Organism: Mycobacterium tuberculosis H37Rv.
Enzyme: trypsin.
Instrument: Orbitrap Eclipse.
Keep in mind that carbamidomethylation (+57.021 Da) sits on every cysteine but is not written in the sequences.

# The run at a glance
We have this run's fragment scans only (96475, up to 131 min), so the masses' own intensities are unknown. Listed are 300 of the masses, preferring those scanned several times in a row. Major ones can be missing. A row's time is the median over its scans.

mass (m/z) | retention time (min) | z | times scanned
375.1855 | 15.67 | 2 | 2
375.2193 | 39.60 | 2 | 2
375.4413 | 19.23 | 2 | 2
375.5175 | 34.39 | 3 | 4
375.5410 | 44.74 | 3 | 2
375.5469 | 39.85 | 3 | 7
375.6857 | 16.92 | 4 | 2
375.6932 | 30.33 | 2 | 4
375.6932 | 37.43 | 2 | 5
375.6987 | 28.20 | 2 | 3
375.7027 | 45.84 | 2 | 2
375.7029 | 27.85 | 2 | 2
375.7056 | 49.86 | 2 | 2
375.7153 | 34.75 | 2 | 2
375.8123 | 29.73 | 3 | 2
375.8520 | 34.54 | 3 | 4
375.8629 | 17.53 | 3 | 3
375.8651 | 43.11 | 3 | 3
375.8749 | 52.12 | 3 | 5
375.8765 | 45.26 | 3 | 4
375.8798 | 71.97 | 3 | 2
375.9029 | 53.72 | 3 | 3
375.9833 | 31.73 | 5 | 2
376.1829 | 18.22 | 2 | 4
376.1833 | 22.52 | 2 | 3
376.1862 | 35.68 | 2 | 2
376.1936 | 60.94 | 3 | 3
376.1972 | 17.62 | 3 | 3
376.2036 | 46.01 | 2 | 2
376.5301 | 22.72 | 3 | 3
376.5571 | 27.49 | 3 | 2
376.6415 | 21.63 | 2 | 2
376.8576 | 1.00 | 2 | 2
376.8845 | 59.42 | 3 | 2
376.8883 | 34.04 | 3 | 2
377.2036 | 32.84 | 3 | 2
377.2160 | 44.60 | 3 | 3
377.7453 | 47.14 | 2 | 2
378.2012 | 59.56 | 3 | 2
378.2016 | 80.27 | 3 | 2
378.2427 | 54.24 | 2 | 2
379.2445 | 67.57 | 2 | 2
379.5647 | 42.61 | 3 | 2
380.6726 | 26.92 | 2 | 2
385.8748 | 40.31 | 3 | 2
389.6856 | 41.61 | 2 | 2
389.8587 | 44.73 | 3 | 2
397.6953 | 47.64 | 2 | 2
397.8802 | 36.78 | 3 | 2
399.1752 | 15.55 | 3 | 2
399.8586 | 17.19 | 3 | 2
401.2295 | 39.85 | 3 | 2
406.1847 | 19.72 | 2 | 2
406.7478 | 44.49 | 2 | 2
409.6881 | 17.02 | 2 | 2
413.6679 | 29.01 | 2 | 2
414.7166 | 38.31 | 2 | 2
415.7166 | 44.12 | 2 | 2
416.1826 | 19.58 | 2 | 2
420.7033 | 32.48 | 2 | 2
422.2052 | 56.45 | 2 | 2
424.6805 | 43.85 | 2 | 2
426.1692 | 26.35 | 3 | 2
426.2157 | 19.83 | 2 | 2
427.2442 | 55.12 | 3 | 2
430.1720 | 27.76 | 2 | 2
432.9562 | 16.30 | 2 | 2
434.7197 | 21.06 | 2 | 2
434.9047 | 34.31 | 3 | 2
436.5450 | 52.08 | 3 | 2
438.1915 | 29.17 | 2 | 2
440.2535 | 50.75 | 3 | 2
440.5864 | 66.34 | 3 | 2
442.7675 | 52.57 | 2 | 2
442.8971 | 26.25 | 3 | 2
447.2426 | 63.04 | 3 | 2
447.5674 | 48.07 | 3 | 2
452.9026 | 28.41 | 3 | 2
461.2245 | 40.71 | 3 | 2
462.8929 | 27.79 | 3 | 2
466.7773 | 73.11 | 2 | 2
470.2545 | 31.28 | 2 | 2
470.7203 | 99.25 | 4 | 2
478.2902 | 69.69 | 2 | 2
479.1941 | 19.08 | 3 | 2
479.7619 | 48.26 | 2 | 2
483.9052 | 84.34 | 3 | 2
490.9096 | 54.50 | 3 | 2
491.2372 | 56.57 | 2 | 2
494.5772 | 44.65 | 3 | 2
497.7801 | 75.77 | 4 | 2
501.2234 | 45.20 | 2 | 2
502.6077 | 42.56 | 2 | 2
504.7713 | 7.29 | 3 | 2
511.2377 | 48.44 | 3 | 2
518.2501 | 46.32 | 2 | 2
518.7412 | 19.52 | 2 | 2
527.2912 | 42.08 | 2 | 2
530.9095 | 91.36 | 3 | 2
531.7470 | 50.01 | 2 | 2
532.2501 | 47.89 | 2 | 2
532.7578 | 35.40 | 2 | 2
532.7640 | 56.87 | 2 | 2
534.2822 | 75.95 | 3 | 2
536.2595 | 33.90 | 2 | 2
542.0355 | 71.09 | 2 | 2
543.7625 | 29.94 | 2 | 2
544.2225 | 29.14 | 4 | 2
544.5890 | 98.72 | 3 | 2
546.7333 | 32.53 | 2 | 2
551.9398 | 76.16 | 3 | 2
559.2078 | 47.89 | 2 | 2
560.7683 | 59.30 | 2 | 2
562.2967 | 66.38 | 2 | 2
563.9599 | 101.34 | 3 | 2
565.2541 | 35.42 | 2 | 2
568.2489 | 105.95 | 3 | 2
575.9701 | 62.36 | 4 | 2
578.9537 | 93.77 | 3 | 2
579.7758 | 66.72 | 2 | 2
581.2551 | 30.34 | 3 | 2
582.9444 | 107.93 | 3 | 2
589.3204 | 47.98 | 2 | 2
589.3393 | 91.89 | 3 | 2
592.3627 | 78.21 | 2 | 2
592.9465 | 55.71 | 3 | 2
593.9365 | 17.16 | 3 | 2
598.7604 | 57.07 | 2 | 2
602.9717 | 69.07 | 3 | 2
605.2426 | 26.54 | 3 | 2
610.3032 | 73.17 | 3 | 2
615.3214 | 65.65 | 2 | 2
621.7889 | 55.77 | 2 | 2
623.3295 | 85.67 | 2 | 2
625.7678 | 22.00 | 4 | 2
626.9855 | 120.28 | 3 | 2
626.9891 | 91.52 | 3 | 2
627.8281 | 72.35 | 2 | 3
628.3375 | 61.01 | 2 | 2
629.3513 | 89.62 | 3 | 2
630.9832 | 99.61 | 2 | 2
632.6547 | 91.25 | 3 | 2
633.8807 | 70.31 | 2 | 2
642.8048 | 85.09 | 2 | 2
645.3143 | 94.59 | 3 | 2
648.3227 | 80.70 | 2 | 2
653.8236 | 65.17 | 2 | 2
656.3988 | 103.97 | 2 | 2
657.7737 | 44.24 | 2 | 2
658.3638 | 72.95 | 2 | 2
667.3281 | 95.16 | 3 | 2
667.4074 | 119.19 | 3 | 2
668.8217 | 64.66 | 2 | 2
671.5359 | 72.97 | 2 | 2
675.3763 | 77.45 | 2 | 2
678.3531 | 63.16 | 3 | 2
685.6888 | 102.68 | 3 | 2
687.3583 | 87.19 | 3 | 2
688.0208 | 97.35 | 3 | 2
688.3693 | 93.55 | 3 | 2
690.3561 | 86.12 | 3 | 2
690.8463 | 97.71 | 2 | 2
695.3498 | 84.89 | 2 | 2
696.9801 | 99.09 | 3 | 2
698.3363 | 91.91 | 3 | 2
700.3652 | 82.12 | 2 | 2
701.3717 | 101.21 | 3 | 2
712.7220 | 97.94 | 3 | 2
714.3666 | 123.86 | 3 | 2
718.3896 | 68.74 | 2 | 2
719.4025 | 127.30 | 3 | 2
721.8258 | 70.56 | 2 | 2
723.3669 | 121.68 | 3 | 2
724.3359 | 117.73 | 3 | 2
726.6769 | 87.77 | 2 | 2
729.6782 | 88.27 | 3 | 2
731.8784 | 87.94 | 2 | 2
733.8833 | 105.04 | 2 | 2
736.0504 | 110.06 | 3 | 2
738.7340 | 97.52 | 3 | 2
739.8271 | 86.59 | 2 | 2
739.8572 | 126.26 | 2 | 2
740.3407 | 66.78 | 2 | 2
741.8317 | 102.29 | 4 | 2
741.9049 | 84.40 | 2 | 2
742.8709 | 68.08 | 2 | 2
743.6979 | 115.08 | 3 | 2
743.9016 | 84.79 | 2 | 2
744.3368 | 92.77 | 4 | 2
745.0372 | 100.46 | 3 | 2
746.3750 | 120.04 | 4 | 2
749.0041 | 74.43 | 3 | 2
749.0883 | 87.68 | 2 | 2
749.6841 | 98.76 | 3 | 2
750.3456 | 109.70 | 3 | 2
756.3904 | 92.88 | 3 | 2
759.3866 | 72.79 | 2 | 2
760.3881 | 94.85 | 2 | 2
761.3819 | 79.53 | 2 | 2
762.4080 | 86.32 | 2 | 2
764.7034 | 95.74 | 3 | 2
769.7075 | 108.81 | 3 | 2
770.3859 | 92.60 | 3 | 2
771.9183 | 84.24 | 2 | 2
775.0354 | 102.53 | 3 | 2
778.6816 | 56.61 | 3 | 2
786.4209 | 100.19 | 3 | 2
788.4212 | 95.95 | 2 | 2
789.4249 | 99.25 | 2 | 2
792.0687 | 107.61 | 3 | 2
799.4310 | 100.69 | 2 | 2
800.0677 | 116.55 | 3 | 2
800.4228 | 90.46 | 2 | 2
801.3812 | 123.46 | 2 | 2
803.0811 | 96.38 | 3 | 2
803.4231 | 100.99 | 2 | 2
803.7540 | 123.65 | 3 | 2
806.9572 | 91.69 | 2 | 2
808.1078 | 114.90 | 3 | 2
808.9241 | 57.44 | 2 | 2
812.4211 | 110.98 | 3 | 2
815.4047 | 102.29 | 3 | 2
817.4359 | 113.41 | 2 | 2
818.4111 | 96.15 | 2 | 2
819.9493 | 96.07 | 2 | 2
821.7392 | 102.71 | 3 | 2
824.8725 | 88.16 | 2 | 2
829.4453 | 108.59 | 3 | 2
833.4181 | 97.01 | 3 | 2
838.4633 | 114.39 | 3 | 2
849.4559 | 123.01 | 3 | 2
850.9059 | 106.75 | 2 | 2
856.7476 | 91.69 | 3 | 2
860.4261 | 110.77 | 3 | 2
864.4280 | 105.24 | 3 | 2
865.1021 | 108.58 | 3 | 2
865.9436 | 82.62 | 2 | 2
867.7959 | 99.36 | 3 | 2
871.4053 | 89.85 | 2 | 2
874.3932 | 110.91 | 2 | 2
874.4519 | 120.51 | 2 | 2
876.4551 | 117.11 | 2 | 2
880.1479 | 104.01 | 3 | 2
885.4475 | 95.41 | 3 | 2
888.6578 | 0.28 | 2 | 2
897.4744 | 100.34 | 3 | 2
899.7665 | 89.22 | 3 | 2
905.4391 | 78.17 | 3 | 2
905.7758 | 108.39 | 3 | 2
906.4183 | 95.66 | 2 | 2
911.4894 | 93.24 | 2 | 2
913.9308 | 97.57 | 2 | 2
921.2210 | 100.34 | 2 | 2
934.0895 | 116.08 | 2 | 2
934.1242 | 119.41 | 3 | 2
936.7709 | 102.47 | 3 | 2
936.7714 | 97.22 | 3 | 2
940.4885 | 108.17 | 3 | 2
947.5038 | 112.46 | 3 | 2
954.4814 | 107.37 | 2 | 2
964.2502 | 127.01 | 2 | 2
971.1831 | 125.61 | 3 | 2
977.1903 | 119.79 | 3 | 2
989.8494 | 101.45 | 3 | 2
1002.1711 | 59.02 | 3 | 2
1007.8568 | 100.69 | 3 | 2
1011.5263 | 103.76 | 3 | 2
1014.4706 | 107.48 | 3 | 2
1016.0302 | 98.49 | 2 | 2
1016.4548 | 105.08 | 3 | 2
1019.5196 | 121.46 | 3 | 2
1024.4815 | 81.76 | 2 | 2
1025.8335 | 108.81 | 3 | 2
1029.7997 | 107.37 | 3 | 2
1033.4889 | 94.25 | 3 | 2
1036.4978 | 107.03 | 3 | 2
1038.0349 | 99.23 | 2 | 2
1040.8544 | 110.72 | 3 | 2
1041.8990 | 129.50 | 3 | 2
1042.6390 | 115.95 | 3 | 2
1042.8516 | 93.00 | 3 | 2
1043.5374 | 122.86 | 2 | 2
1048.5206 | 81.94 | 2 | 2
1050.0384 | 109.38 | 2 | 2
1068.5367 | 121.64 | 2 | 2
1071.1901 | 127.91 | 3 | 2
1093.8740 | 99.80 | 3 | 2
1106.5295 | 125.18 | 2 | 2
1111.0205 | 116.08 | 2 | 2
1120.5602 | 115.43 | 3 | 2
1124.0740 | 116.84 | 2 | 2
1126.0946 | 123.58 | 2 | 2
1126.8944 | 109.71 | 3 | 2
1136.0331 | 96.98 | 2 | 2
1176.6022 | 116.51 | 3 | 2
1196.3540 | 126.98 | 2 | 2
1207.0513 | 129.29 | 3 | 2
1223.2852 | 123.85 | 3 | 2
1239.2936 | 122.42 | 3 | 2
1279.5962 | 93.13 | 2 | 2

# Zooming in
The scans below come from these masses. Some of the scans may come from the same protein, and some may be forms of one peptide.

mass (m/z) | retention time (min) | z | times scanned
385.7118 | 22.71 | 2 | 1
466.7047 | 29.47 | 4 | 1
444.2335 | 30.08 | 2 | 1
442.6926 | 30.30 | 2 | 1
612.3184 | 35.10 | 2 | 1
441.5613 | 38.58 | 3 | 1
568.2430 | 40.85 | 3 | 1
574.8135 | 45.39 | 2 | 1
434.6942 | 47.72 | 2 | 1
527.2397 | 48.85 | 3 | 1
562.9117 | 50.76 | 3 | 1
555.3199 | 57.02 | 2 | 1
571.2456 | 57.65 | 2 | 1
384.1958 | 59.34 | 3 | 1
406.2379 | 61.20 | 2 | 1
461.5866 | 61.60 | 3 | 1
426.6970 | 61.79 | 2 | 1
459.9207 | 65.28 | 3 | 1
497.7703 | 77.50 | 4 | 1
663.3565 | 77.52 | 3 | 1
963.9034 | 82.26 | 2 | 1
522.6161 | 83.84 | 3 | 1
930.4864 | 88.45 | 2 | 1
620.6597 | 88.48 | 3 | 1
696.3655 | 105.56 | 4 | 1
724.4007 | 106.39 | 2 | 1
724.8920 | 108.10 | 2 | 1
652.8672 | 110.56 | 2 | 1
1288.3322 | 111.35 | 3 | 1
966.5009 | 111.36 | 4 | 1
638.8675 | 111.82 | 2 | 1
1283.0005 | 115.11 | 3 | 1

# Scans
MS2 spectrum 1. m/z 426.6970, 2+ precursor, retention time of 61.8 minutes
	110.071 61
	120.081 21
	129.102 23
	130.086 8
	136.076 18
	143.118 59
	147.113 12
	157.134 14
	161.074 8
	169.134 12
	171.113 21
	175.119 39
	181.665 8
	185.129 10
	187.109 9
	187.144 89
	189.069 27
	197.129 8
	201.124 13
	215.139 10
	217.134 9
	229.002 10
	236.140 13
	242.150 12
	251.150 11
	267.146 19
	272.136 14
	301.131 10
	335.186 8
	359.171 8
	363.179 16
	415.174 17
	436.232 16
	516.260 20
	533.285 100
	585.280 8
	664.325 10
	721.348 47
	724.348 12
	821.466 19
Annotated peaks: {"y1 +R": 175.119, "y3 +FN": 436.232, "y4 +P": 533.285, "y4^2+": 267.146, "y5 +M": 664.325, "y6 +G": 721.348, "b2 +MG": 189.069, "y2-NH3": 272.136, "y4-NH3": 516.260, "a2": 161.074, "int PFN": 359.171, "immonium F": 120.081}
Putative peptide: MGMPFNR (very strong, 99%)

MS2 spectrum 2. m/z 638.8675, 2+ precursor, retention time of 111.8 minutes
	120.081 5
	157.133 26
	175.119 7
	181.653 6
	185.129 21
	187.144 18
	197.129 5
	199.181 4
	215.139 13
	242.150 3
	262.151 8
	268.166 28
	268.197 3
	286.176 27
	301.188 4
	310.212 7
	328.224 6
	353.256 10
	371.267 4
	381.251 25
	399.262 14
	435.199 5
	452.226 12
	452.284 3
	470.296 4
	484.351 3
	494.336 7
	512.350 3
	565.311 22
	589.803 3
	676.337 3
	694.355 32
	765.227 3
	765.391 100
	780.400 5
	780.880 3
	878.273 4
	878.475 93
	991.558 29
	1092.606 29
Annotated peaks: {"y1 +R": 175.119, "y2 +S": 262.151, "y3 +W[Trp->Kynurenin]": 452.226, "y4 +L": 565.311, "y5 +E": 694.355, "y6 +A": 765.391, "y7 +L": 878.475, "y8 +L": 991.558, "y9 +T": 1092.606, "b2 +AL": 185.129, "b3 +T": 286.176, "b4 +L": 399.262, "b5 +L": 512.350, "y3-NH3": 435.199, "y5-H2O": 676.337, "b3-H2O": 268.166, "b4-H2O": 381.251, "b5-H2O": 494.336, "a2": 157.133, "a4": 371.267, "a5": 484.351, "int LT-CO": 187.144, "int LT-H2O": 197.129, "int LT": 215.139, "int LTL-H2O": 310.212, "int LTL": 328.224}
Putative peptide: ALTLLAELW[Trp->Kynurenin]SR (strong, 90%)

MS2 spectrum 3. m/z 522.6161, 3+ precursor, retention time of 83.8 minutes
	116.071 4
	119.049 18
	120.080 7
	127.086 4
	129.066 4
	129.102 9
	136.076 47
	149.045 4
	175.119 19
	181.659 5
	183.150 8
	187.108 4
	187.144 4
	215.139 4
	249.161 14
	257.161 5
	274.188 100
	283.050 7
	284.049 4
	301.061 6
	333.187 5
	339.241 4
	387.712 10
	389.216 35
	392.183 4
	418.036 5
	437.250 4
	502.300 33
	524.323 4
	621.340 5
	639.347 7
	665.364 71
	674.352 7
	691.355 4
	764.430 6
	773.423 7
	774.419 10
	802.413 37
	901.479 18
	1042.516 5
Annotated peaks: {"y1 +R": 175.119, "y2 +V": 274.188, "y3 +D": 389.216, "y4 +I": 502.300, "y5 +Y": 665.364, "y5^2+": 333.187, "y6 +V": 764.430, "y8 +DY": 1042.516, "b2 +GA": 129.066, "b6": 524.323, "b7 +D": 639.347, "b8 +Y": 802.413, "b9 +V": 901.479, "y2-NH3": 257.161, "b7-H2O": 621.340, "a8": 774.419, "int PLK": 339.241, "int YID": 392.183, "immonium Y": 136.076}
Putative peptide: GAGPLKDYVYIDVR (very strong, 99%)

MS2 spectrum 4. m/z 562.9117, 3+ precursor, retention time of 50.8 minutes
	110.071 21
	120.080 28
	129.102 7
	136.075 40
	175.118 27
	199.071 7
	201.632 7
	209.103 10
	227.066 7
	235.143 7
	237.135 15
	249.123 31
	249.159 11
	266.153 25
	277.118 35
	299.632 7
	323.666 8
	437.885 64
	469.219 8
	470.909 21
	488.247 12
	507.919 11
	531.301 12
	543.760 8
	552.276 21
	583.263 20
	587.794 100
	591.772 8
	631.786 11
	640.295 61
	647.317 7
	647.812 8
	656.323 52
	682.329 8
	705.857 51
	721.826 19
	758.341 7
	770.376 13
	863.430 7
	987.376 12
Annotated peaks: {"y1 +R": 175.118, "y3 +YM": 469.219, "y4 +N": 583.263, "y5 +V": 682.329, "y9^2+": 591.772, "y10^2+ +P": 640.295, "y11^2+ +Y": 721.826, "y10-NH3^2+": 631.786, "b2-H2O": 227.066, "b8-H2O": 987.376, "immonium Y": 136.075}
Putative peptide: EDYPNRDDVNYMR (very strong, 99%)

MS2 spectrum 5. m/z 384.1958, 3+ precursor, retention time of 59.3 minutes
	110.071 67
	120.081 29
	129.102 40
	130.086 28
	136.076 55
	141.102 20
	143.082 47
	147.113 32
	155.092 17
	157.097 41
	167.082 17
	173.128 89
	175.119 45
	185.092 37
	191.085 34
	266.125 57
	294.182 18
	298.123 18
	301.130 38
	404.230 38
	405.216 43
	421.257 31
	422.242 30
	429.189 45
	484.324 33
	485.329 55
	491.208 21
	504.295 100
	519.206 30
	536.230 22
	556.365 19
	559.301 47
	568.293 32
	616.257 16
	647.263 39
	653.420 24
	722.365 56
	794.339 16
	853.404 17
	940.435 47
Annotated peaks: {"y1 +K": 147.113, "y2 +F": 294.182, "y3 +Q": 422.242, "y4 +H": 559.301, "y5 +Y": 722.365, "y6 +M": 853.404, "y7 +S": 940.435, "y1-H2O": 129.102, "y1-NH3": 130.086, "y3-H2O": 404.230, "y3-NH3": 405.216, "int YHQ": 429.189, "int SMYH": 519.206, "int PSMYH": 616.257, "immonium H": 110.071, "immonium F": 120.081, "immonium Y": 136.076}
Putative peptide: LPSMYHQFK (very strong, 99%)

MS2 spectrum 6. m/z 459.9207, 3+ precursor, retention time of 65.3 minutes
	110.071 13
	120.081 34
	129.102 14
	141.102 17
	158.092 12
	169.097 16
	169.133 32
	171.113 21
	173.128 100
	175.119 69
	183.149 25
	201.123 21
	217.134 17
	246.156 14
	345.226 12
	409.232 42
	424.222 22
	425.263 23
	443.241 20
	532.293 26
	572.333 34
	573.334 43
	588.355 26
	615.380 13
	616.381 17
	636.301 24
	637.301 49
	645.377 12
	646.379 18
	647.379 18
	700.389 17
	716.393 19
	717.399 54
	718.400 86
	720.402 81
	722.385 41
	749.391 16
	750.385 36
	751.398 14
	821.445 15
Annotated peaks: {"y1 +R": 175.119, "y5": 616.381, "y1-NH3": 158.092, "immonium H": 110.071}
Putative peptide: [Gln->pyro-Glu]-QALTDIHALKER (weak, 55%); alternatively RVADSVRTM[Oxidation]GLR at M+1 (very weak, 10%); alternatively something unlisted (very weak, 35%)
The evidence is split between these peptides.

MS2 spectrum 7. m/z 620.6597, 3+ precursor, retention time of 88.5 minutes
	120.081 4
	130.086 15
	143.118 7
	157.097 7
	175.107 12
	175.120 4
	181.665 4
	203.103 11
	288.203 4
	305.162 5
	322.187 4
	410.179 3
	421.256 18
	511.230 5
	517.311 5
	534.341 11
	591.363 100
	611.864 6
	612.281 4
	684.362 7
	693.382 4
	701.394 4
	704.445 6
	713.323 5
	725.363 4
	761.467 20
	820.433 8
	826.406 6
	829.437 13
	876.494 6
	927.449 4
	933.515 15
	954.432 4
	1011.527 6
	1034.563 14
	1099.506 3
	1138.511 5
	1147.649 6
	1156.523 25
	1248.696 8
Annotated peaks: {"y1 +R": 175.120, "y2 +F": 322.187, "y3 +V": 421.256, "y4 +I": 534.341, "y5 +G": 591.363, "y6 +I": 704.445, "y7 +G": 761.467, "y8 +D": 876.494, "y9 +G": 933.515, "y10 +T": 1034.563, "y11 +L": 1147.649, "y12 +T": 1248.696, "y13^2+ +H": 693.382, "y16^2+ +SNA": 829.437, "b2 +TT": 203.103, "b7": 713.323, "b8 +L": 826.406, "b9 +T": 927.449, "b11 +GD": 1099.506, "b12 +G": 1156.523, "y2-NH3": 305.162, "y4-NH3": 517.311, "y16-H2O^2+": 820.433, "b12-H2O": 1138.511, "a2": 175.107, "int SNAH": 410.179, "immonium F": 120.081}
Putative peptide: TTSNAHTLTGDGIGIVFR (very strong, 99%)

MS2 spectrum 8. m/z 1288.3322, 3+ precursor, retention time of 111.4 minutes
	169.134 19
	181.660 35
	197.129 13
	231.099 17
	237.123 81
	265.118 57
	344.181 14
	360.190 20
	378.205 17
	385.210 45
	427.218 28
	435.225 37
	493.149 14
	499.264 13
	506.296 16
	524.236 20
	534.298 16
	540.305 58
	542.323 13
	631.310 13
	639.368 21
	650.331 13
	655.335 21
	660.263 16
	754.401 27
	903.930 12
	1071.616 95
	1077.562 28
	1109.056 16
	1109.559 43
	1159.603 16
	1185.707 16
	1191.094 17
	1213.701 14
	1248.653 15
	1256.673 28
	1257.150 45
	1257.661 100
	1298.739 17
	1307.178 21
Annotated peaks: {"y10": 1071.616, "y13 +GGI": 1298.739, "y20^2+": 1109.056, "b2 +TY": 265.118, "b3 +L": 378.205, "b4 +G": 435.225, "b5 +V": 534.298, "b3-H2O": 360.190, "b6-H2O": 631.310, "a2": 237.123, "a5": 506.296, "int TEL": 344.181, "int LGVD": 385.210, "int PVTE": 427.218, "int PVTEL": 540.305, "int PVTELV": 639.368, "y20^2+ isotope": 1109.559}
Putative peptide: TYLGVDPVTELVPVYPTCHYLM[Oxidation]GGIPTTVTGQVLR (weak, 60%); alternatively something unlisted (weak, 40%)

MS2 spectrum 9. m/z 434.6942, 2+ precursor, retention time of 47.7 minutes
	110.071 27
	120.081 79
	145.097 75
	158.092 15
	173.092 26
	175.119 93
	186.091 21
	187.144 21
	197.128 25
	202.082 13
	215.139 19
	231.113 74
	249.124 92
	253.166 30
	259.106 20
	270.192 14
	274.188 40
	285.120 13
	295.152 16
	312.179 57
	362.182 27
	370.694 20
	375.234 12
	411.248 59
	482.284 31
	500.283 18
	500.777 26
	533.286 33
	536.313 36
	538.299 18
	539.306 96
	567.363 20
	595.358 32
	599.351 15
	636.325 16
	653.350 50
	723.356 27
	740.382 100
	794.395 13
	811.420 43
Annotated peaks: {"y1 +R": 175.119, "y4 +PFN": 533.286, "y1-NH3": 158.092, "immonium F": 120.081}
Putative peptide: M[Oxidation]GMPFNR (weak, 45%); alternatively MGM[Oxidation]PFNR (weak, 40%)
The doubt is over which residue is modified.
Probable co-eluting peptide: EFLTASNGAVHR (3+, m/z 434.56): y2 312.179, y3 411.248, y4 482.284, y5 539.306, y6 653.350, y7 740.382, y8 811.420

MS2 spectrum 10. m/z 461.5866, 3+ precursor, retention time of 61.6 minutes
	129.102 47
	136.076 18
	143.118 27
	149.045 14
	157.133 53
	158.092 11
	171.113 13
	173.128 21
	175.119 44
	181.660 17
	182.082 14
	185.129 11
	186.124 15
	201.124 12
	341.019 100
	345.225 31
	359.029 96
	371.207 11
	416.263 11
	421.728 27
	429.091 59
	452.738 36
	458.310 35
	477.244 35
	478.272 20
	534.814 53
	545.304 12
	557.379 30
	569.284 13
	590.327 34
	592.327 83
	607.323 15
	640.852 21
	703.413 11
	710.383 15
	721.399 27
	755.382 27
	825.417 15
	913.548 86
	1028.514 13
Annotated peaks: {"y1 +R": 175.119, "y3 +VA": 345.225, "y7^2+": 421.728, "y8^2+ +L": 478.272, "y9^2+ +L": 534.814, "y10^2+ +D": 592.327, "y11^2+ +P": 640.852, "y1-NH3": 158.092, "y7-NH3": 825.417, "a2": 171.113}
Putative peptide: TPDLLPRDEVAR at M+1 (very strong, 99%)

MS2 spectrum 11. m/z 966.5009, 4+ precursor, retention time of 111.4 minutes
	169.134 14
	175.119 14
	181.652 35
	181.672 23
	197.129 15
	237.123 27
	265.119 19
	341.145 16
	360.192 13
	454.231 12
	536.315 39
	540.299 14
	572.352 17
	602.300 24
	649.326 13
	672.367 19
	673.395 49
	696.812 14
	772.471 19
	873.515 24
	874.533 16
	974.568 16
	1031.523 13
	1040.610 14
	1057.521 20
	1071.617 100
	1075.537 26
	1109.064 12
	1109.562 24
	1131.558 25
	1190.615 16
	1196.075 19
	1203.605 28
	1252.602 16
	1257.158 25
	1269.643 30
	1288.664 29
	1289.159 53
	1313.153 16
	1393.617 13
Annotated peaks: {"y1 +R": 175.119, "y5": 572.352, "y6 +T": 673.395, "y7 +V": 772.471, "y8 +T": 873.515, "y9 +T": 974.568, "y10 +P": 1071.617, "y10^2+": 536.315, "y20^2+": 1109.064, "y21^2+ +Y": 1190.615, "y23^2+ +PV": 1288.664, "b2 +TY": 265.119, "b6": 649.326, "b10": 1075.537, "b3-H2O": 360.192, "b10-H2O": 1057.521, "a2": 237.123, "int PV-CO": 169.134, "int PV": 197.129, "y20^2+ isotope": 1109.562, "y23^2+ isotope": 1289.159}
Putative peptide: TYLGVDPVTELVPVYPTCHYLM[Oxidation]GGIPTTVTGQVLR (strong, 90%)

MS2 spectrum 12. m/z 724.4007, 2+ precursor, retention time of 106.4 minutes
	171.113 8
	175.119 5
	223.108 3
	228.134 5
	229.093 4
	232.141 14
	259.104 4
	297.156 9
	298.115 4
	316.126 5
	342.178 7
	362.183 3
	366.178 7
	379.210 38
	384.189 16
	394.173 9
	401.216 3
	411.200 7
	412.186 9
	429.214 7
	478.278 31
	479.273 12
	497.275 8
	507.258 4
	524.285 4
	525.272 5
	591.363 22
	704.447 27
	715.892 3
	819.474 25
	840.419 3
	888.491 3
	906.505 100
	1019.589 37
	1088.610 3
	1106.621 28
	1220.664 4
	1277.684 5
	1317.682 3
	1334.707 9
Annotated peaks: {"y1 +R": 175.119, "y2 +G": 232.141, "y3 +F": 379.210, "y4 +V": 478.278, "y5 +L": 591.363, "y6 +L": 704.447, "y7 +D": 819.474, "y8 +S": 906.505, "y9 +L": 1019.589, "y10 +S": 1106.621, "y11 +N": 1220.664, "y12 +G": 1277.684, "y13 +G": 1334.707, "b2 +LG": 171.113, "b3 +G": 228.134, "b4 +N": 342.178, "b5 +S": 429.214, "y3-NH3": 362.183, "y8-H2O": 888.491, "y10-H2O": 1088.610, "y13-NH3": 1317.682, "b5-H2O": 411.200, "b5-NH3": 412.186, "b6-H2O": 524.285, "b6-NH3": 525.272, "a5": 401.216, "p-NH3^2+": 715.892, "int GGN": 229.093, "int GNS": 259.104, "int GGNS": 316.126}
Putative peptide: LGGNSLSDLLVFGR (very strong, 99%)

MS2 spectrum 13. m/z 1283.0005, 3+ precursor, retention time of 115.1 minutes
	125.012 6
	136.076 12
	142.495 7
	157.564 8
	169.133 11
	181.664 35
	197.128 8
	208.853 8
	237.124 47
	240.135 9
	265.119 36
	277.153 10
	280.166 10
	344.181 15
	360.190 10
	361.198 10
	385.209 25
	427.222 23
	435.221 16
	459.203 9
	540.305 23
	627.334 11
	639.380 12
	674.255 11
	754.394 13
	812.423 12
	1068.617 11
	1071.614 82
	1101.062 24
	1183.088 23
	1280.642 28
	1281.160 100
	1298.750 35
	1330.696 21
Compared with scan 11, the neutral mass is about 15.99 Da lighter. Recurring here: scan 11's b2 and y10. Moved by the same mass, divided by the ion's charge: that scan's y20^2+ to 1101.062, y23^2+ to 1280.642.
Annotated peaks: {"y10": 1071.614, "y13 +GGI": 1298.750, "y20^2+": 1101.062, "y23^2+ +PVY": 1280.642, "b2 +TY": 265.119, "b4 +LG": 435.221, "b3-H2O": 360.190, "a2": 237.124, "int PV-CO": 169.133, "int PV": 197.128, "int YL": 277.153, "int TEL": 344.181, "int LGVD": 385.209, "int PVTEL": 540.305, "immonium Y": 136.076}
Putative peptide: TYLGVDPVTELVPVYPTCHYLMGGIPTTVTGQVLR (weak, 60%); alternatively something unlisted (weak, 40%)

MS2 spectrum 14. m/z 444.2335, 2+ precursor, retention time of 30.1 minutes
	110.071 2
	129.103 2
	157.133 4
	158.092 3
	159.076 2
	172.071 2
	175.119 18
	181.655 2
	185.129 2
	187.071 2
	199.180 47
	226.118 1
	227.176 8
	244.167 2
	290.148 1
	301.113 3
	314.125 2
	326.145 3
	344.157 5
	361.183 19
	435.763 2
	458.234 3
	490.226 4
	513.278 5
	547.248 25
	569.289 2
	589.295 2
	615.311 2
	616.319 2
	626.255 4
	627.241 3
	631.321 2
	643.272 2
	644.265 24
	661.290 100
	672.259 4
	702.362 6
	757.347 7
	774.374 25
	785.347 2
Annotated peaks: {"y1 +R": 175.119, "y3 +GE": 361.183, "y4 +E": 490.226, "y5 +G": 547.248, "y6 +N": 661.290, "y7 +L": 774.374, "b2 +LL": 227.176, "y1-NH3": 158.092, "y3-NH3": 344.157, "y6-NH3": 644.265, "y7-NH3": 757.347, "a2": 199.180, "int GE-CO": 159.076, "int NG": 172.071, "int GE": 187.071, "int NGE": 301.113}
Putative peptide: LLNGEGER (very strong, 99%)

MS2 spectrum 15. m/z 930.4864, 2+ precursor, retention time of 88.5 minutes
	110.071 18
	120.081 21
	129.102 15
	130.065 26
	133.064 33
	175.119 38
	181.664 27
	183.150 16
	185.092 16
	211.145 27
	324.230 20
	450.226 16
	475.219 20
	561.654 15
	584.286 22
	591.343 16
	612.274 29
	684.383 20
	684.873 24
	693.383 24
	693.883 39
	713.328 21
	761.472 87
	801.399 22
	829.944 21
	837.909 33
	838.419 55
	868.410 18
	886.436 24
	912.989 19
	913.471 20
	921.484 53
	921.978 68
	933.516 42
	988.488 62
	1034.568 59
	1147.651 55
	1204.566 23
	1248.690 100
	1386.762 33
Same neutral mass as scan 7, in a different charge state and at about the same time. Shared peaks include that scan's b7, y1, y7, y9, y10, y11, y12 and y13^2+.
Annotated peaks: {"y1 +R": 175.119, "y7": 761.472, "y9 +GD": 933.516, "y10 +T": 1034.568, "y11 +L": 1147.651, "y12 +T": 1248.690, "y13^2+ +H": 693.383, "b5": 475.219, "b6 +H": 612.274, "b7 +T": 713.328, "y13-H2O^2+": 684.383, "y13-NH3^2+": 684.873, "b2-H2O": 185.092, "p-H2O^2+": 921.484, "p-NH3^2+": 921.978, "immonium H": 110.071, "immonium F": 120.081, "y13^2+ isotope": 693.883}
Putative peptide: TTSNAHTLTGDGIGIVFR (strong, 90%)

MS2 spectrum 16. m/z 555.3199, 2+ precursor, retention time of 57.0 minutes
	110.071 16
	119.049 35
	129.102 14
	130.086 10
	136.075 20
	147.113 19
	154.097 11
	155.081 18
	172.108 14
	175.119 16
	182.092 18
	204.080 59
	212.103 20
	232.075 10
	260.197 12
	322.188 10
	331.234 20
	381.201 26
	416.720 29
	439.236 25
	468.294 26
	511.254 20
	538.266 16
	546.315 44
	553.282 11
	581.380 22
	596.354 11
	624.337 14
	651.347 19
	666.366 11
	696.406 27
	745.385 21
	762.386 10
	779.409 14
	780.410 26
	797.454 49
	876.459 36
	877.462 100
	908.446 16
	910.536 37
Annotated peaks: {"y1 +K": 147.113, "y2 +L": 260.197, "y3 +A": 331.234, "y4 +H": 468.294, "y5 +I": 581.380, "y6 +D": 696.406, "y7 +T": 797.454, "y8 +L": 910.536, "b7": 779.409, "y1-H2O": 129.102, "y1-NH3": 130.086, "b2-H2O": 182.092, "b5-H2O": 511.254, "b6-H2O": 624.337, "b7-NH3": 762.386, "b7-H2O^2+": 381.201, "b8-H2O^2+": 416.720, "a2": 172.108, "p-H2O^2+": 546.315, "int IHA": 322.188, "immonium H": 110.071}
Putative peptide: QALTDIHALK (very strong, 99%)

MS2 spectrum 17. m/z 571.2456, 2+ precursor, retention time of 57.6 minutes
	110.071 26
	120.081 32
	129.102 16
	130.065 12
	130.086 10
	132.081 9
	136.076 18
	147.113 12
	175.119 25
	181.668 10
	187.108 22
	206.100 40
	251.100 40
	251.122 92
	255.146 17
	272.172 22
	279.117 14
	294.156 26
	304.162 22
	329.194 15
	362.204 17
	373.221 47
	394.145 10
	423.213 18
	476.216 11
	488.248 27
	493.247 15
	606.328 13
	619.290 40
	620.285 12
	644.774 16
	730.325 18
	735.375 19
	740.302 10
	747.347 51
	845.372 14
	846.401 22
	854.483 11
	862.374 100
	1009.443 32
Annotated peaks: none made
Putative peptide: unknown
Several fragments fit a peptide of similar m/z: MFDQMDTPR (2+, m/z 570.74): y1 175.119, y2 272.172, b2 279.117, y3 373.221, b3 394.145, y4 488.248, y5 619.290, y6 747.347, y7 862.374, y8 1009.443

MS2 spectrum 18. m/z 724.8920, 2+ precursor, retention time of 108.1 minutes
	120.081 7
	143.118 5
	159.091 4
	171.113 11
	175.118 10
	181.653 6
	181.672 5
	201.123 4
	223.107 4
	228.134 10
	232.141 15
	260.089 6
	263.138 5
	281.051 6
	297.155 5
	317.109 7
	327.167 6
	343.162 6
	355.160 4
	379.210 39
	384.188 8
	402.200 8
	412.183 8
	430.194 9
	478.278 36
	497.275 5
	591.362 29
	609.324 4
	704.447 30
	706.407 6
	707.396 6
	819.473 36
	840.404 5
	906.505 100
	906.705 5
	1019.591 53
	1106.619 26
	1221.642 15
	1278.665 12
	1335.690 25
Relative to scan 12, the neutral mass is about 0.98 Da heavier. Shared peaks include that scan's y3, y4, y5, y6, y7, y8, y9 and y10. Moved by the same mass: scan 12's b4 to 343.162, b5 to 430.194, y11 to 1221.642, y12 to 1278.665, y13 to 1335.690.
Annotated peaks: {"y1 +R": 175.118, "y2 +G": 232.141, "y3 +F": 379.210, "y4 +V": 478.278, "y5 +L": 591.362, "y6 +L": 704.447, "y7 +D": 819.473, "y8 +S": 906.505, "y9 +L": 1019.591, "y10 +S": 1106.619, "y11 +N[Deamidated]": 1221.642, "y12 +G": 1278.665, "y13 +G": 1335.690, "b2 +LG": 171.113, "b3 +G": 228.134, "b4 +N[Deamidated]": 343.162, "b5 +S": 430.194, "b5-H2O": 412.183, "b9-H2O": 840.404, "a2": 143.118, "a5": 402.200, "int SL": 201.123, "int GN[Deamidated]S": 260.089, "int GGN[Deamidated]S": 317.109, "immonium F": 120.081}
Putative peptide: LGGN[Deamidated]SLSDLLVFGR (very strong, 99%)

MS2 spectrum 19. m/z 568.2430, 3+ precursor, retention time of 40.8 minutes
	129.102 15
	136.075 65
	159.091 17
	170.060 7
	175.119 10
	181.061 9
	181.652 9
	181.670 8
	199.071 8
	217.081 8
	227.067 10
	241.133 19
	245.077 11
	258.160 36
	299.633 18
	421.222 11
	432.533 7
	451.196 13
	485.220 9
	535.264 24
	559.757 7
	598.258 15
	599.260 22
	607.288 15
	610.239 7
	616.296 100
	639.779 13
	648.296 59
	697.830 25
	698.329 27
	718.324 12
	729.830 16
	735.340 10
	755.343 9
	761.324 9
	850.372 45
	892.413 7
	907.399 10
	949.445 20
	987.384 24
Against scan 4, this peptide measures about 15.99 Da heavier. Recurring here: scan 4's y1. Moved by the same mass, divided by the ion's charge: scan 4's y3 to 485.220, y4 to 599.260, y5 to 698.329, y10^2+ to 648.296, y11^2+ to 729.830.
Annotated peaks: {"y1 +R": 175.119, "y3 +YM[Oxidation]": 485.220, "y4 +N": 599.260, "y5 +V": 698.329, "y10^2+": 648.296, "y10^3+": 432.533, "y11^2+ +Y": 729.830, "b2 +ED": 245.077, "y3-CH4SO": 421.222, "y4-CH4SO": 535.264, "y10-CH4SO^2+": 616.296, "y10-NH3^2+": 639.779, "y11-CH4SO^2+": 697.830, "b2-H2O": 227.067, "b8-H2O": 987.384, "a2": 217.081, "int PNRDD": 598.258, "immonium Y": 136.075}
Putative peptide: EDYPNRDDVNYM[Oxidation]R (very strong, 99%)

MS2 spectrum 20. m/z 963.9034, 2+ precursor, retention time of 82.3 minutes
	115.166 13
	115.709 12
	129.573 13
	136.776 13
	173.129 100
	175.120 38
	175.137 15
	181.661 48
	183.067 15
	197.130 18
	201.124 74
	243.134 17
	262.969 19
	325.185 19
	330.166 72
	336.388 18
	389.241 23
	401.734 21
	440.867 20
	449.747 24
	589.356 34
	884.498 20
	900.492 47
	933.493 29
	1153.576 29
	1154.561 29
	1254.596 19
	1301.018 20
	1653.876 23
Annotated peaks: none made
Putative peptide: no peptide assigned

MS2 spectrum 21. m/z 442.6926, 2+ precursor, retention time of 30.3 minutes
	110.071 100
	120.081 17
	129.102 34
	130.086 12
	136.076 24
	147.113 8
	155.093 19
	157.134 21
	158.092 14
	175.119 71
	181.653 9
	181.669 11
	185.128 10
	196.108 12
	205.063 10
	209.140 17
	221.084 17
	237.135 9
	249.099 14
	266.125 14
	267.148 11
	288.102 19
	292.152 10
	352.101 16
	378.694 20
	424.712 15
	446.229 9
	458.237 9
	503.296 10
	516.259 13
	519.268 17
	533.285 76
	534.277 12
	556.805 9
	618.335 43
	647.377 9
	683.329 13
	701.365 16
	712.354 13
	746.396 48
Compared with scan 1, this peptide measures about 31.99 Da heavier. Shared peaks include scan 1's y1, y4 and y4^2+.
Annotated peaks: {"y1 +R": 175.119, "y4 +PFN": 533.285, "y4^2+": 267.148, "b2 +M[Oxidation]G": 205.063, "b3 +M[Oxidation]": 352.101, "y1-NH3": 158.092, "y4-NH3": 516.259, "b3-CH4SO": 288.102, "immonium F": 120.081}
Putative peptide: M[Oxidation]GM[Oxidation]PFNR (strong, 85%); alternatively something unlisted (very weak, 15%)

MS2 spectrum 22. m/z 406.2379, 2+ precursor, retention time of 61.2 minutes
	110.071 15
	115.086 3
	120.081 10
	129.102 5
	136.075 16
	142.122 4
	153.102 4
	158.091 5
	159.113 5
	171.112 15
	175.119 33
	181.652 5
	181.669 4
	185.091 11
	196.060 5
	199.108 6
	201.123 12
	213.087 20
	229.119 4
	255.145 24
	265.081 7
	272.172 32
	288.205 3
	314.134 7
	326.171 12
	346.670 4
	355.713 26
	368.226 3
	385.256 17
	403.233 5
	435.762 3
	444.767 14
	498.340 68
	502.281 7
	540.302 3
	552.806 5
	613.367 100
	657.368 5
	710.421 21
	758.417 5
Annotated peaks: {"y1 +R": 175.119, "y2 +P": 272.172, "y3 +L": 385.256, "y4 +L": 498.340, "y5 +D": 613.367, "y6 +P": 710.421, "y6^2+": 355.713, "b2 +TP": 199.108, "b3 +D": 314.134, "b5 +LL": 540.302, "y1-NH3": 158.091, "y2-NH3": 255.145, "y3-NH3": 368.226, "a2": 171.112, "int PD-CO": 185.091, "int DL-CO": 201.123, "int PD": 213.087, "int DL": 229.119, "int PDL": 326.171}
Putative peptide: TPDLLPR (very strong, 99%)

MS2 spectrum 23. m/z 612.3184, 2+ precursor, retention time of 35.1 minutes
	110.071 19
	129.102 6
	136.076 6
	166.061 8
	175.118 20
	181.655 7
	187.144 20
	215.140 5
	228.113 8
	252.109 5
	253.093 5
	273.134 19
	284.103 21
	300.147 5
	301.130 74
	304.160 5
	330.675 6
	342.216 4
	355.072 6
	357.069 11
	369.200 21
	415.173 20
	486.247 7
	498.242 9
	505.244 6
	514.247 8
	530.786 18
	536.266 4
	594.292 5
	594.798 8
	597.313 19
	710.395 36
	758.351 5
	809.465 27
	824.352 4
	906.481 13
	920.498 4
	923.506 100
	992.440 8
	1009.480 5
Annotated peaks: {"y1 +R": 175.118, "y3 +GH": 369.200, "y4 +E": 498.242, "y5 +V": 597.313, "y6 +L": 710.395, "y7 +V": 809.465, "y8 +N": 923.506, "y9^2+ +H": 530.786, "b2 +YH": 301.130, "b3 +N": 415.173, "b4 +V": 514.247, "y8-NH3": 906.481, "a2": 273.134, "a4": 486.247, "int HN": 252.109, "immonium H": 110.071, "immonium Y": 136.076}
Putative peptide: YHNVLVEGHR (very strong, 99%)

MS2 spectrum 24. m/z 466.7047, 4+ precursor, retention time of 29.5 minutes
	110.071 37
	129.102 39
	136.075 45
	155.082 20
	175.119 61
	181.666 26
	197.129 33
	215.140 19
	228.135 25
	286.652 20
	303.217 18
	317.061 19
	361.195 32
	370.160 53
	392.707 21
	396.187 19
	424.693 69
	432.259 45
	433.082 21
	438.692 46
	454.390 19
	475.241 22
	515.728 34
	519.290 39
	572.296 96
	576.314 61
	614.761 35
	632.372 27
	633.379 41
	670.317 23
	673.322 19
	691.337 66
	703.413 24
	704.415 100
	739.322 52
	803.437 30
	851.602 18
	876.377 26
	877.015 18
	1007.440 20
Annotated peaks: {"y1 +R": 175.119, "y2 +W": 361.195, "y3 +N": 475.241, "y4 +P": 572.296, "y4^2+": 286.652, "b7": 739.322, "b7^2+": 370.160, "b8 +H": 876.377, "b8^2+": 438.692, "b10^2+ +PG": 515.728, "immonium H": 110.071}
Putative peptide: GGHTRDDHPGM[Oxidation]DPNWR (strong, 90%)
Probable co-eluting peptide: AGVALTDRK (2+, m/z 465.77): b3 228.135, y2 303.217, y4 519.290, y5 632.372, y6 703.413

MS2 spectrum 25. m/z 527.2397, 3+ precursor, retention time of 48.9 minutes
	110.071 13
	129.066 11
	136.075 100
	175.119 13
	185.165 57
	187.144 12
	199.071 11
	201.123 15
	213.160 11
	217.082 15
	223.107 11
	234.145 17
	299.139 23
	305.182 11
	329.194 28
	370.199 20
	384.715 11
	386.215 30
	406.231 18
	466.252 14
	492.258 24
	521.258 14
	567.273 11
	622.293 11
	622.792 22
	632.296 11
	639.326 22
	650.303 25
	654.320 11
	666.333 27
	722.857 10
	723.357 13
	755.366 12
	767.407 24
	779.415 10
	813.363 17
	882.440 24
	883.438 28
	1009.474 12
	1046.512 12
Annotated peaks: {"y1 +R": 175.119, "y3 +PG": 329.194, "y4 +H": 466.252, "y6 +AE": 666.333, "y7 +L": 779.415, "a2": 299.139, "immonium H": 110.071, "immonium Y": 136.075}
Putative peptide: YYTDEELAEHPGR (strong, 90%)

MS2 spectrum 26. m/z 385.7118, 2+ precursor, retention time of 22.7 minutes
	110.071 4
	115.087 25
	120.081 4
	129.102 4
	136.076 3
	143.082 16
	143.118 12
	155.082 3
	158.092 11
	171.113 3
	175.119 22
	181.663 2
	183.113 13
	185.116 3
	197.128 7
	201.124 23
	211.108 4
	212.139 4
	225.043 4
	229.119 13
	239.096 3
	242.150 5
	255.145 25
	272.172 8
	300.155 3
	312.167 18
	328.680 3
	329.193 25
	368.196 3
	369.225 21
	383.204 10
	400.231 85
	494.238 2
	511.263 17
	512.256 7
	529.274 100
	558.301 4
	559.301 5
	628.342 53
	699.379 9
Annotated peaks: {"y1 +R": 175.119, "y2 +P": 272.172, "y3 +G": 329.193, "y4 +A": 400.231, "y5 +E": 529.274, "y6 +V": 628.342, "y7 +A": 699.379, "b2 +AA": 143.082, "b3 +V": 242.150, "y1-NH3": 158.092, "y2-NH3": 255.145, "y3-NH3": 312.167, "y4-NH3": 383.204, "y5-H2O": 511.263, "a2": 115.087, "int AV-CO": 143.118, "int GP": 155.082, "int AV": 171.113, "int VE-CO": 201.124, "int VE-H2O": 211.108, "int VE": 229.119, "int AVE": 300.155}
Putative peptide: AAVEAGPR (very strong, 99%)

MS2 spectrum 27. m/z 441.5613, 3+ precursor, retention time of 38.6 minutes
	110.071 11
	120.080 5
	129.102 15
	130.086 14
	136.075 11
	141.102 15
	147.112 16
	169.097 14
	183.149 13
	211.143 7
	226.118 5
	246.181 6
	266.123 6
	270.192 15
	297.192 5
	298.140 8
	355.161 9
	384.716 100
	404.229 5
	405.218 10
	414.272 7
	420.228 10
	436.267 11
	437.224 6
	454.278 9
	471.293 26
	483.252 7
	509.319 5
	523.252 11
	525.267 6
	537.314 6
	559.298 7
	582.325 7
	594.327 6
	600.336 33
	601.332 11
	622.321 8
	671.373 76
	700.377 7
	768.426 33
Annotated peaks: {"y1 +K": 147.112, "y4 +HQF": 559.298, "b2 +RL": 270.192, "b4 +PS": 454.278, "y1-H2O": 129.102, "y1-NH3": 130.086, "y3-H2O": 404.229, "y3-NH3": 405.218, "b4-H2O": 436.267, "b5-CH4SO": 537.314, "b6-CH4SO": 700.377, "p-CH4SO^3+": 420.228, "immonium H": 110.071, "immonium F": 120.080, "immonium Y": 136.075}
Putative peptide: RLPSM[Oxidation]YHQFK (strong, 90%)
Probable co-eluting peptide: LPAEGPAVK (2+, m/z 441.26): b2 211.143, y2 246.181, y4 414.272, y5 471.293, y6 600.336, y7 671.373, y8 768.426

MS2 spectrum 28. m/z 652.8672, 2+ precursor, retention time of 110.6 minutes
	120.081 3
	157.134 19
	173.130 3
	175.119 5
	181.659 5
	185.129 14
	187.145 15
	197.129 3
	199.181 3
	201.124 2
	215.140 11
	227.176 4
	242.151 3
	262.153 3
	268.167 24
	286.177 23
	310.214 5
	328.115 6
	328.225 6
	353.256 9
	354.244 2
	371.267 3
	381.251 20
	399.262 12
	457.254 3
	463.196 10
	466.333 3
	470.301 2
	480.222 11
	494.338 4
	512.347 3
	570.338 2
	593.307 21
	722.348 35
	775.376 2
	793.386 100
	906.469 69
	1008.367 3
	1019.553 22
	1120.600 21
Relative to scan 2, the neutral mass is about 28.00 Da heavier. Recurring here: that scan's b2, b3, b4, b5, y1 and y2. Moved by the same mass: scan 2's y3 to 480.222, y4 to 593.307, y5 to 722.348, y6 to 793.386, y7 to 906.469.
Annotated peaks: {"y1 +R": 175.119, "y2 +S": 262.153, "y3 +W[Dioxidation]": 480.222, "y4 +L": 593.307, "y5 +E": 722.348, "y6 +A": 793.386, "y7 +L": 906.469, "y8 +L": 1019.553, "y9 +T": 1120.600, "b2 +AL": 185.129, "b3 +T": 286.177, "b4 +L": 399.262, "b5 +L": 512.347, "y3-NH3": 463.196, "y6-H2O": 775.376, "b3-H2O": 268.167, "b4-H2O": 381.251, "b5-H2O": 494.338, "a2": 157.134, "a4": 371.267, "int LT-CO": 187.145, "int LT-H2O": 197.129, "int LL-CO": 199.181, "int LT": 215.140, "int LL": 227.176, "int LTL-H2O": 310.214, "int LTL": 328.225}
Putative peptide: ALTLLAELW[Dioxidation]SR (strong, 90%)

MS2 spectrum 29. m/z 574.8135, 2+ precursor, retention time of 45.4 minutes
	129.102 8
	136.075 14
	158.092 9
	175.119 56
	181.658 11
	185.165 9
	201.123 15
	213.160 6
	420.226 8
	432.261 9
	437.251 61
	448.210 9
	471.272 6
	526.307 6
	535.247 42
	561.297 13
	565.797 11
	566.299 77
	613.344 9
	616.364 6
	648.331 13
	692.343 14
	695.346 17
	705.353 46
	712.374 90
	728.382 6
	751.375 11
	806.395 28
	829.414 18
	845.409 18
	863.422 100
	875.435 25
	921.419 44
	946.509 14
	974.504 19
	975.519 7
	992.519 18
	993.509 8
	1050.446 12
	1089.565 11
Annotated peaks: {"y1 +R": 175.119, "y3 +YV": 437.251, "y7": 751.375, "y10 +AGL": 992.519, "b6": 526.307, "b8 +AD": 712.374, "b9 +Y": 875.435, "b10 +V": 974.504, "y1-NH3": 158.092, "y3-NH3": 420.226, "y4-NH3": 535.247, "b8-NH3": 695.346, "a10": 946.509, "p-NH3^2+": 566.299, "immonium Y": 136.075}
Putative peptide: RAGLGAADYVR (very strong, 99%)

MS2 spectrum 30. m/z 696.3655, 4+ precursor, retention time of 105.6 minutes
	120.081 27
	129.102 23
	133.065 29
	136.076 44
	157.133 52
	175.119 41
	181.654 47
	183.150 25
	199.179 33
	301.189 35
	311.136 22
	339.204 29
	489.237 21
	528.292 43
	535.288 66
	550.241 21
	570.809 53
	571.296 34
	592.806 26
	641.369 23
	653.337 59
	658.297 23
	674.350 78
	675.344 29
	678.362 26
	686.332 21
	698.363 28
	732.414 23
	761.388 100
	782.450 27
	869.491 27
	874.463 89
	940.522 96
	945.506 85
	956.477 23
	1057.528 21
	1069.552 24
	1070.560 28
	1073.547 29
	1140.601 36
Annotated peaks: {"y3 +GPK": 301.189, "y6 +PFE": 674.350, "y7 +S": 761.388, "y8 +L": 874.463, "y9 +A": 945.506, "y10 +Q": 1073.547, "b8": 782.450, "b9 +S": 869.491, "b10 +A": 940.522, "b11 +E": 1069.552, "b11^2+": 535.288, "b12 +A": 1140.601, "b12^2+": 570.809, "y1-H2O": 129.102, "y11-NH3^2+": 592.806, "a2": 157.133, "immonium F": 120.081, "b11 isotope": 1070.560}
Putative peptide: ALSSRPAVSAEAIDAAAQQALSPFEGPK (strong, 90%)

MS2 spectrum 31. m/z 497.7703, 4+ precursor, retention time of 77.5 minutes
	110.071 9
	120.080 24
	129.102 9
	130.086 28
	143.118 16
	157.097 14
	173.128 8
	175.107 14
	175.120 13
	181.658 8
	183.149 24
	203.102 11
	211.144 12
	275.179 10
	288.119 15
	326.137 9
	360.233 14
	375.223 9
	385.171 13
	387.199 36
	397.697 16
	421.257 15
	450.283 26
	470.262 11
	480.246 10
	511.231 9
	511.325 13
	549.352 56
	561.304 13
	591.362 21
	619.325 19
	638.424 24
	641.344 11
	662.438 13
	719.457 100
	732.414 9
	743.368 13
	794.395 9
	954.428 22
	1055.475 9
Relative to scan 7, this peptide measures about 128.09 Da heavier. The peaks in common include scan 7's b2. Shifted by that mass: scan 7's y2 to 450.283 (y3 here), y3 to 549.352 (y4 here), y4 to 662.438 (y5 here), y5 to 719.457 (y6 here).
Annotated peaks: {"y3 +FRK": 450.283, "y4 +V": 549.352, "y4^2+": 275.179, "y5 +I": 662.438, "y6 +G": 719.457, "y6^2+": 360.233, "b2 +TT": 203.102, "y1-H2O": 129.102, "y1-NH3": 130.086, "a2": 175.107, "immonium H": 110.071, "immonium F": 120.080}
Putative peptide: TTSNAHTLTGDGIGIVFRK (strong, 90%)

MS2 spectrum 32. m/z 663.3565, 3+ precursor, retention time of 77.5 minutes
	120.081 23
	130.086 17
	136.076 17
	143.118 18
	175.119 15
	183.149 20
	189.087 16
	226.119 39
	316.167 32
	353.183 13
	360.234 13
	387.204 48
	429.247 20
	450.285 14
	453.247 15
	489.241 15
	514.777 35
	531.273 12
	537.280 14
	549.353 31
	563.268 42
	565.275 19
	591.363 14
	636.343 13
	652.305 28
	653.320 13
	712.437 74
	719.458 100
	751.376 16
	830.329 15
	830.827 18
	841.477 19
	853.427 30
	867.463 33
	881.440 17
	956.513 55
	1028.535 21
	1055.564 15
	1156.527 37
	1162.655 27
The same neutral mass as scan 31, at another charge and at about the same time. Shared peaks include scan 31's y3, y4, y6 and y6^2+.
Annotated peaks: {"y3 +FRK": 450.285, "y4 +V": 549.353, "y6 +GI": 719.458, "y6^2+": 360.234, "y11": 1162.655, "b12": 1156.527, "y1-NH3": 130.086, "int HTLT": 453.247, "immonium F": 120.081}
Putative peptide: TTSNAHTLTGDGIGIVFRK (strong, 90%)

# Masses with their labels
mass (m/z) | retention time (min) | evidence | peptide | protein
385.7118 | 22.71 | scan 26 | AAVEAGPR | sdhA
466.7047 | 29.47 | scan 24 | GGHTRDDHPGM[Oxidation]DPNWR | Probable succinate dehydrogenase [iron-sulfur subunit] (Succinic dehydrogenase) (O53670)
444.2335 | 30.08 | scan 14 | LLNGEGER | sdhA
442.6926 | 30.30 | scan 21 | M[Oxidation]GM[Oxidation]PFNR | sdhA
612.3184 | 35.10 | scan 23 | YHNVLVEGHR | Probable succinate dehydrogenase [iron-sulfur subunit] (Succinic dehydrogenase) (O53670)
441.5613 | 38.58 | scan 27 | RLPSM[Oxidation]YHQFK | Probable succinate dehydrogenase [iron-sulfur subunit] (Succinic dehydrogenase) (O53670)
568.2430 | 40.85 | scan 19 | EDYPNRDDVNYM[Oxidation]R | sdhA
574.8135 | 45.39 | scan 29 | RAGLGAADYVR | Probable succinate dehydrogenase [iron-sulfur subunit] (Succinic dehydrogenase) (O53670)
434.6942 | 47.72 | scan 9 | M[Oxidation]GMPFNR (site uncertain) | sdhA
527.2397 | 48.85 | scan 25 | YYTDEELAEHPGR | Probable succinate dehydrogenase [iron-sulfur subunit] (Succinic dehydrogenase) (O53670)
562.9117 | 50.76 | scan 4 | EDYPNRDDVNYMR | sdhA
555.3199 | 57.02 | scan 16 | QALTDIHALK | sdhA
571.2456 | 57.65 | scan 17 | unlabelled | -
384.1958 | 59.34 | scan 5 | LPSMYHQFK | Probable succinate dehydrogenase [iron-sulfur subunit] (Succinic dehydrogenase) (O53670)
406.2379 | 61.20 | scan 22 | TPDLLPR | Probable succinate dehydrogenase [iron-sulfur subunit] (Succinic dehydrogenase) (O53670)
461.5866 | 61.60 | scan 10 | TPDLLPRDEVAR at M+1 | Probable succinate dehydrogenase [iron-sulfur subunit] (Succinic dehydrogenase) (O53670)
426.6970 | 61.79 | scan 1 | MGMPFNR | sdhA
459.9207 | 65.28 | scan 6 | [Gln->pyro-Glu]-QALTDIHALKER (uncertain) | sdhA, if the peptide is right
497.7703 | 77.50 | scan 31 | TTSNAHTLTGDGIGIVFRK | sdhA
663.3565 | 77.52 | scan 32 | TTSNAHTLTGDGIGIVFRK | sdhA
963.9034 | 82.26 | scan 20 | unlabelled | -
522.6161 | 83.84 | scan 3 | GAGPLKDYVYIDVR | sdhA
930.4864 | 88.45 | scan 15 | TTSNAHTLTGDGIGIVFR | sdhA
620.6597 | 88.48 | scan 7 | TTSNAHTLTGDGIGIVFR | sdhA
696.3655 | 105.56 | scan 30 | ALSSRPAVSAEAIDAAAQQALSPFEGPK | Probable succinate dehydrogenase [iron-sulfur subunit] (Succinic dehydrogenase) (O53670)
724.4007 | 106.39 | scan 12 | LGGNSLSDLLVFGR | Probable succinate dehydrogenase [iron-sulfur subunit] (Succinic dehydrogenase) (O53670)
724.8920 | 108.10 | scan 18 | LGGN[Deamidated]SLSDLLVFGR | Probable succinate dehydrogenase [iron-sulfur subunit] (Succinic dehydrogenase) (O53670)
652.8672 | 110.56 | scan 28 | ALTLLAELW[Dioxidation]SR | Probable succinate dehydrogenase [iron-sulfur subunit] (Succinic dehydrogenase) (O53670)
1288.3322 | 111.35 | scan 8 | TYLGVDPVTELVPVYPTCHYLM[Oxidation]GGIPTTVTGQVLR (uncertain) | sdhA, if the peptide is right
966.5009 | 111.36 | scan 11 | TYLGVDPVTELVPVYPTCHYLM[Oxidation]GGIPTTVTGQVLR | sdhA
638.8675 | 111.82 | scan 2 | ALTLLAELW[Trp->Kynurenin]SR | Probable succinate dehydrogenase [iron-sulfur subunit] (Succinic dehydrogenase) (O53670)
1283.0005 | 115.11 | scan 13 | TYLGVDPVTELVPVYPTCHYLMGGIPTTVTGQVLR (uncertain) | sdhA, if the peptide is right

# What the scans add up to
- Scans 1, 3, 4, 7, 9, 11, 14, 15, 16, 19, 21, 26, 31 and 32: 9 peptides of Succinate dehydrogenase flavoprotein subunit (sdhA, O53370). These scans cover residues 21-28, 100-106, 212-230, 265-272, 303-316, 336-370, 477-486 and 538-550 of its 590 residues. Scans 6, 8 and 13 may belong here too.
- Scans 2, 5, 10, 12, 18, 22, 23, 24, 25, 27, 28, 29 and 30: 11 peptides of Probable succinate dehydrogenase [iron-sulfur subunit] (Succinic dehydrogenase) (Rv0248c, O53670). These scans cover residues 316-327, 360-369, 424-476, 511-531, 565-580 and 632-644 of its 646 residues.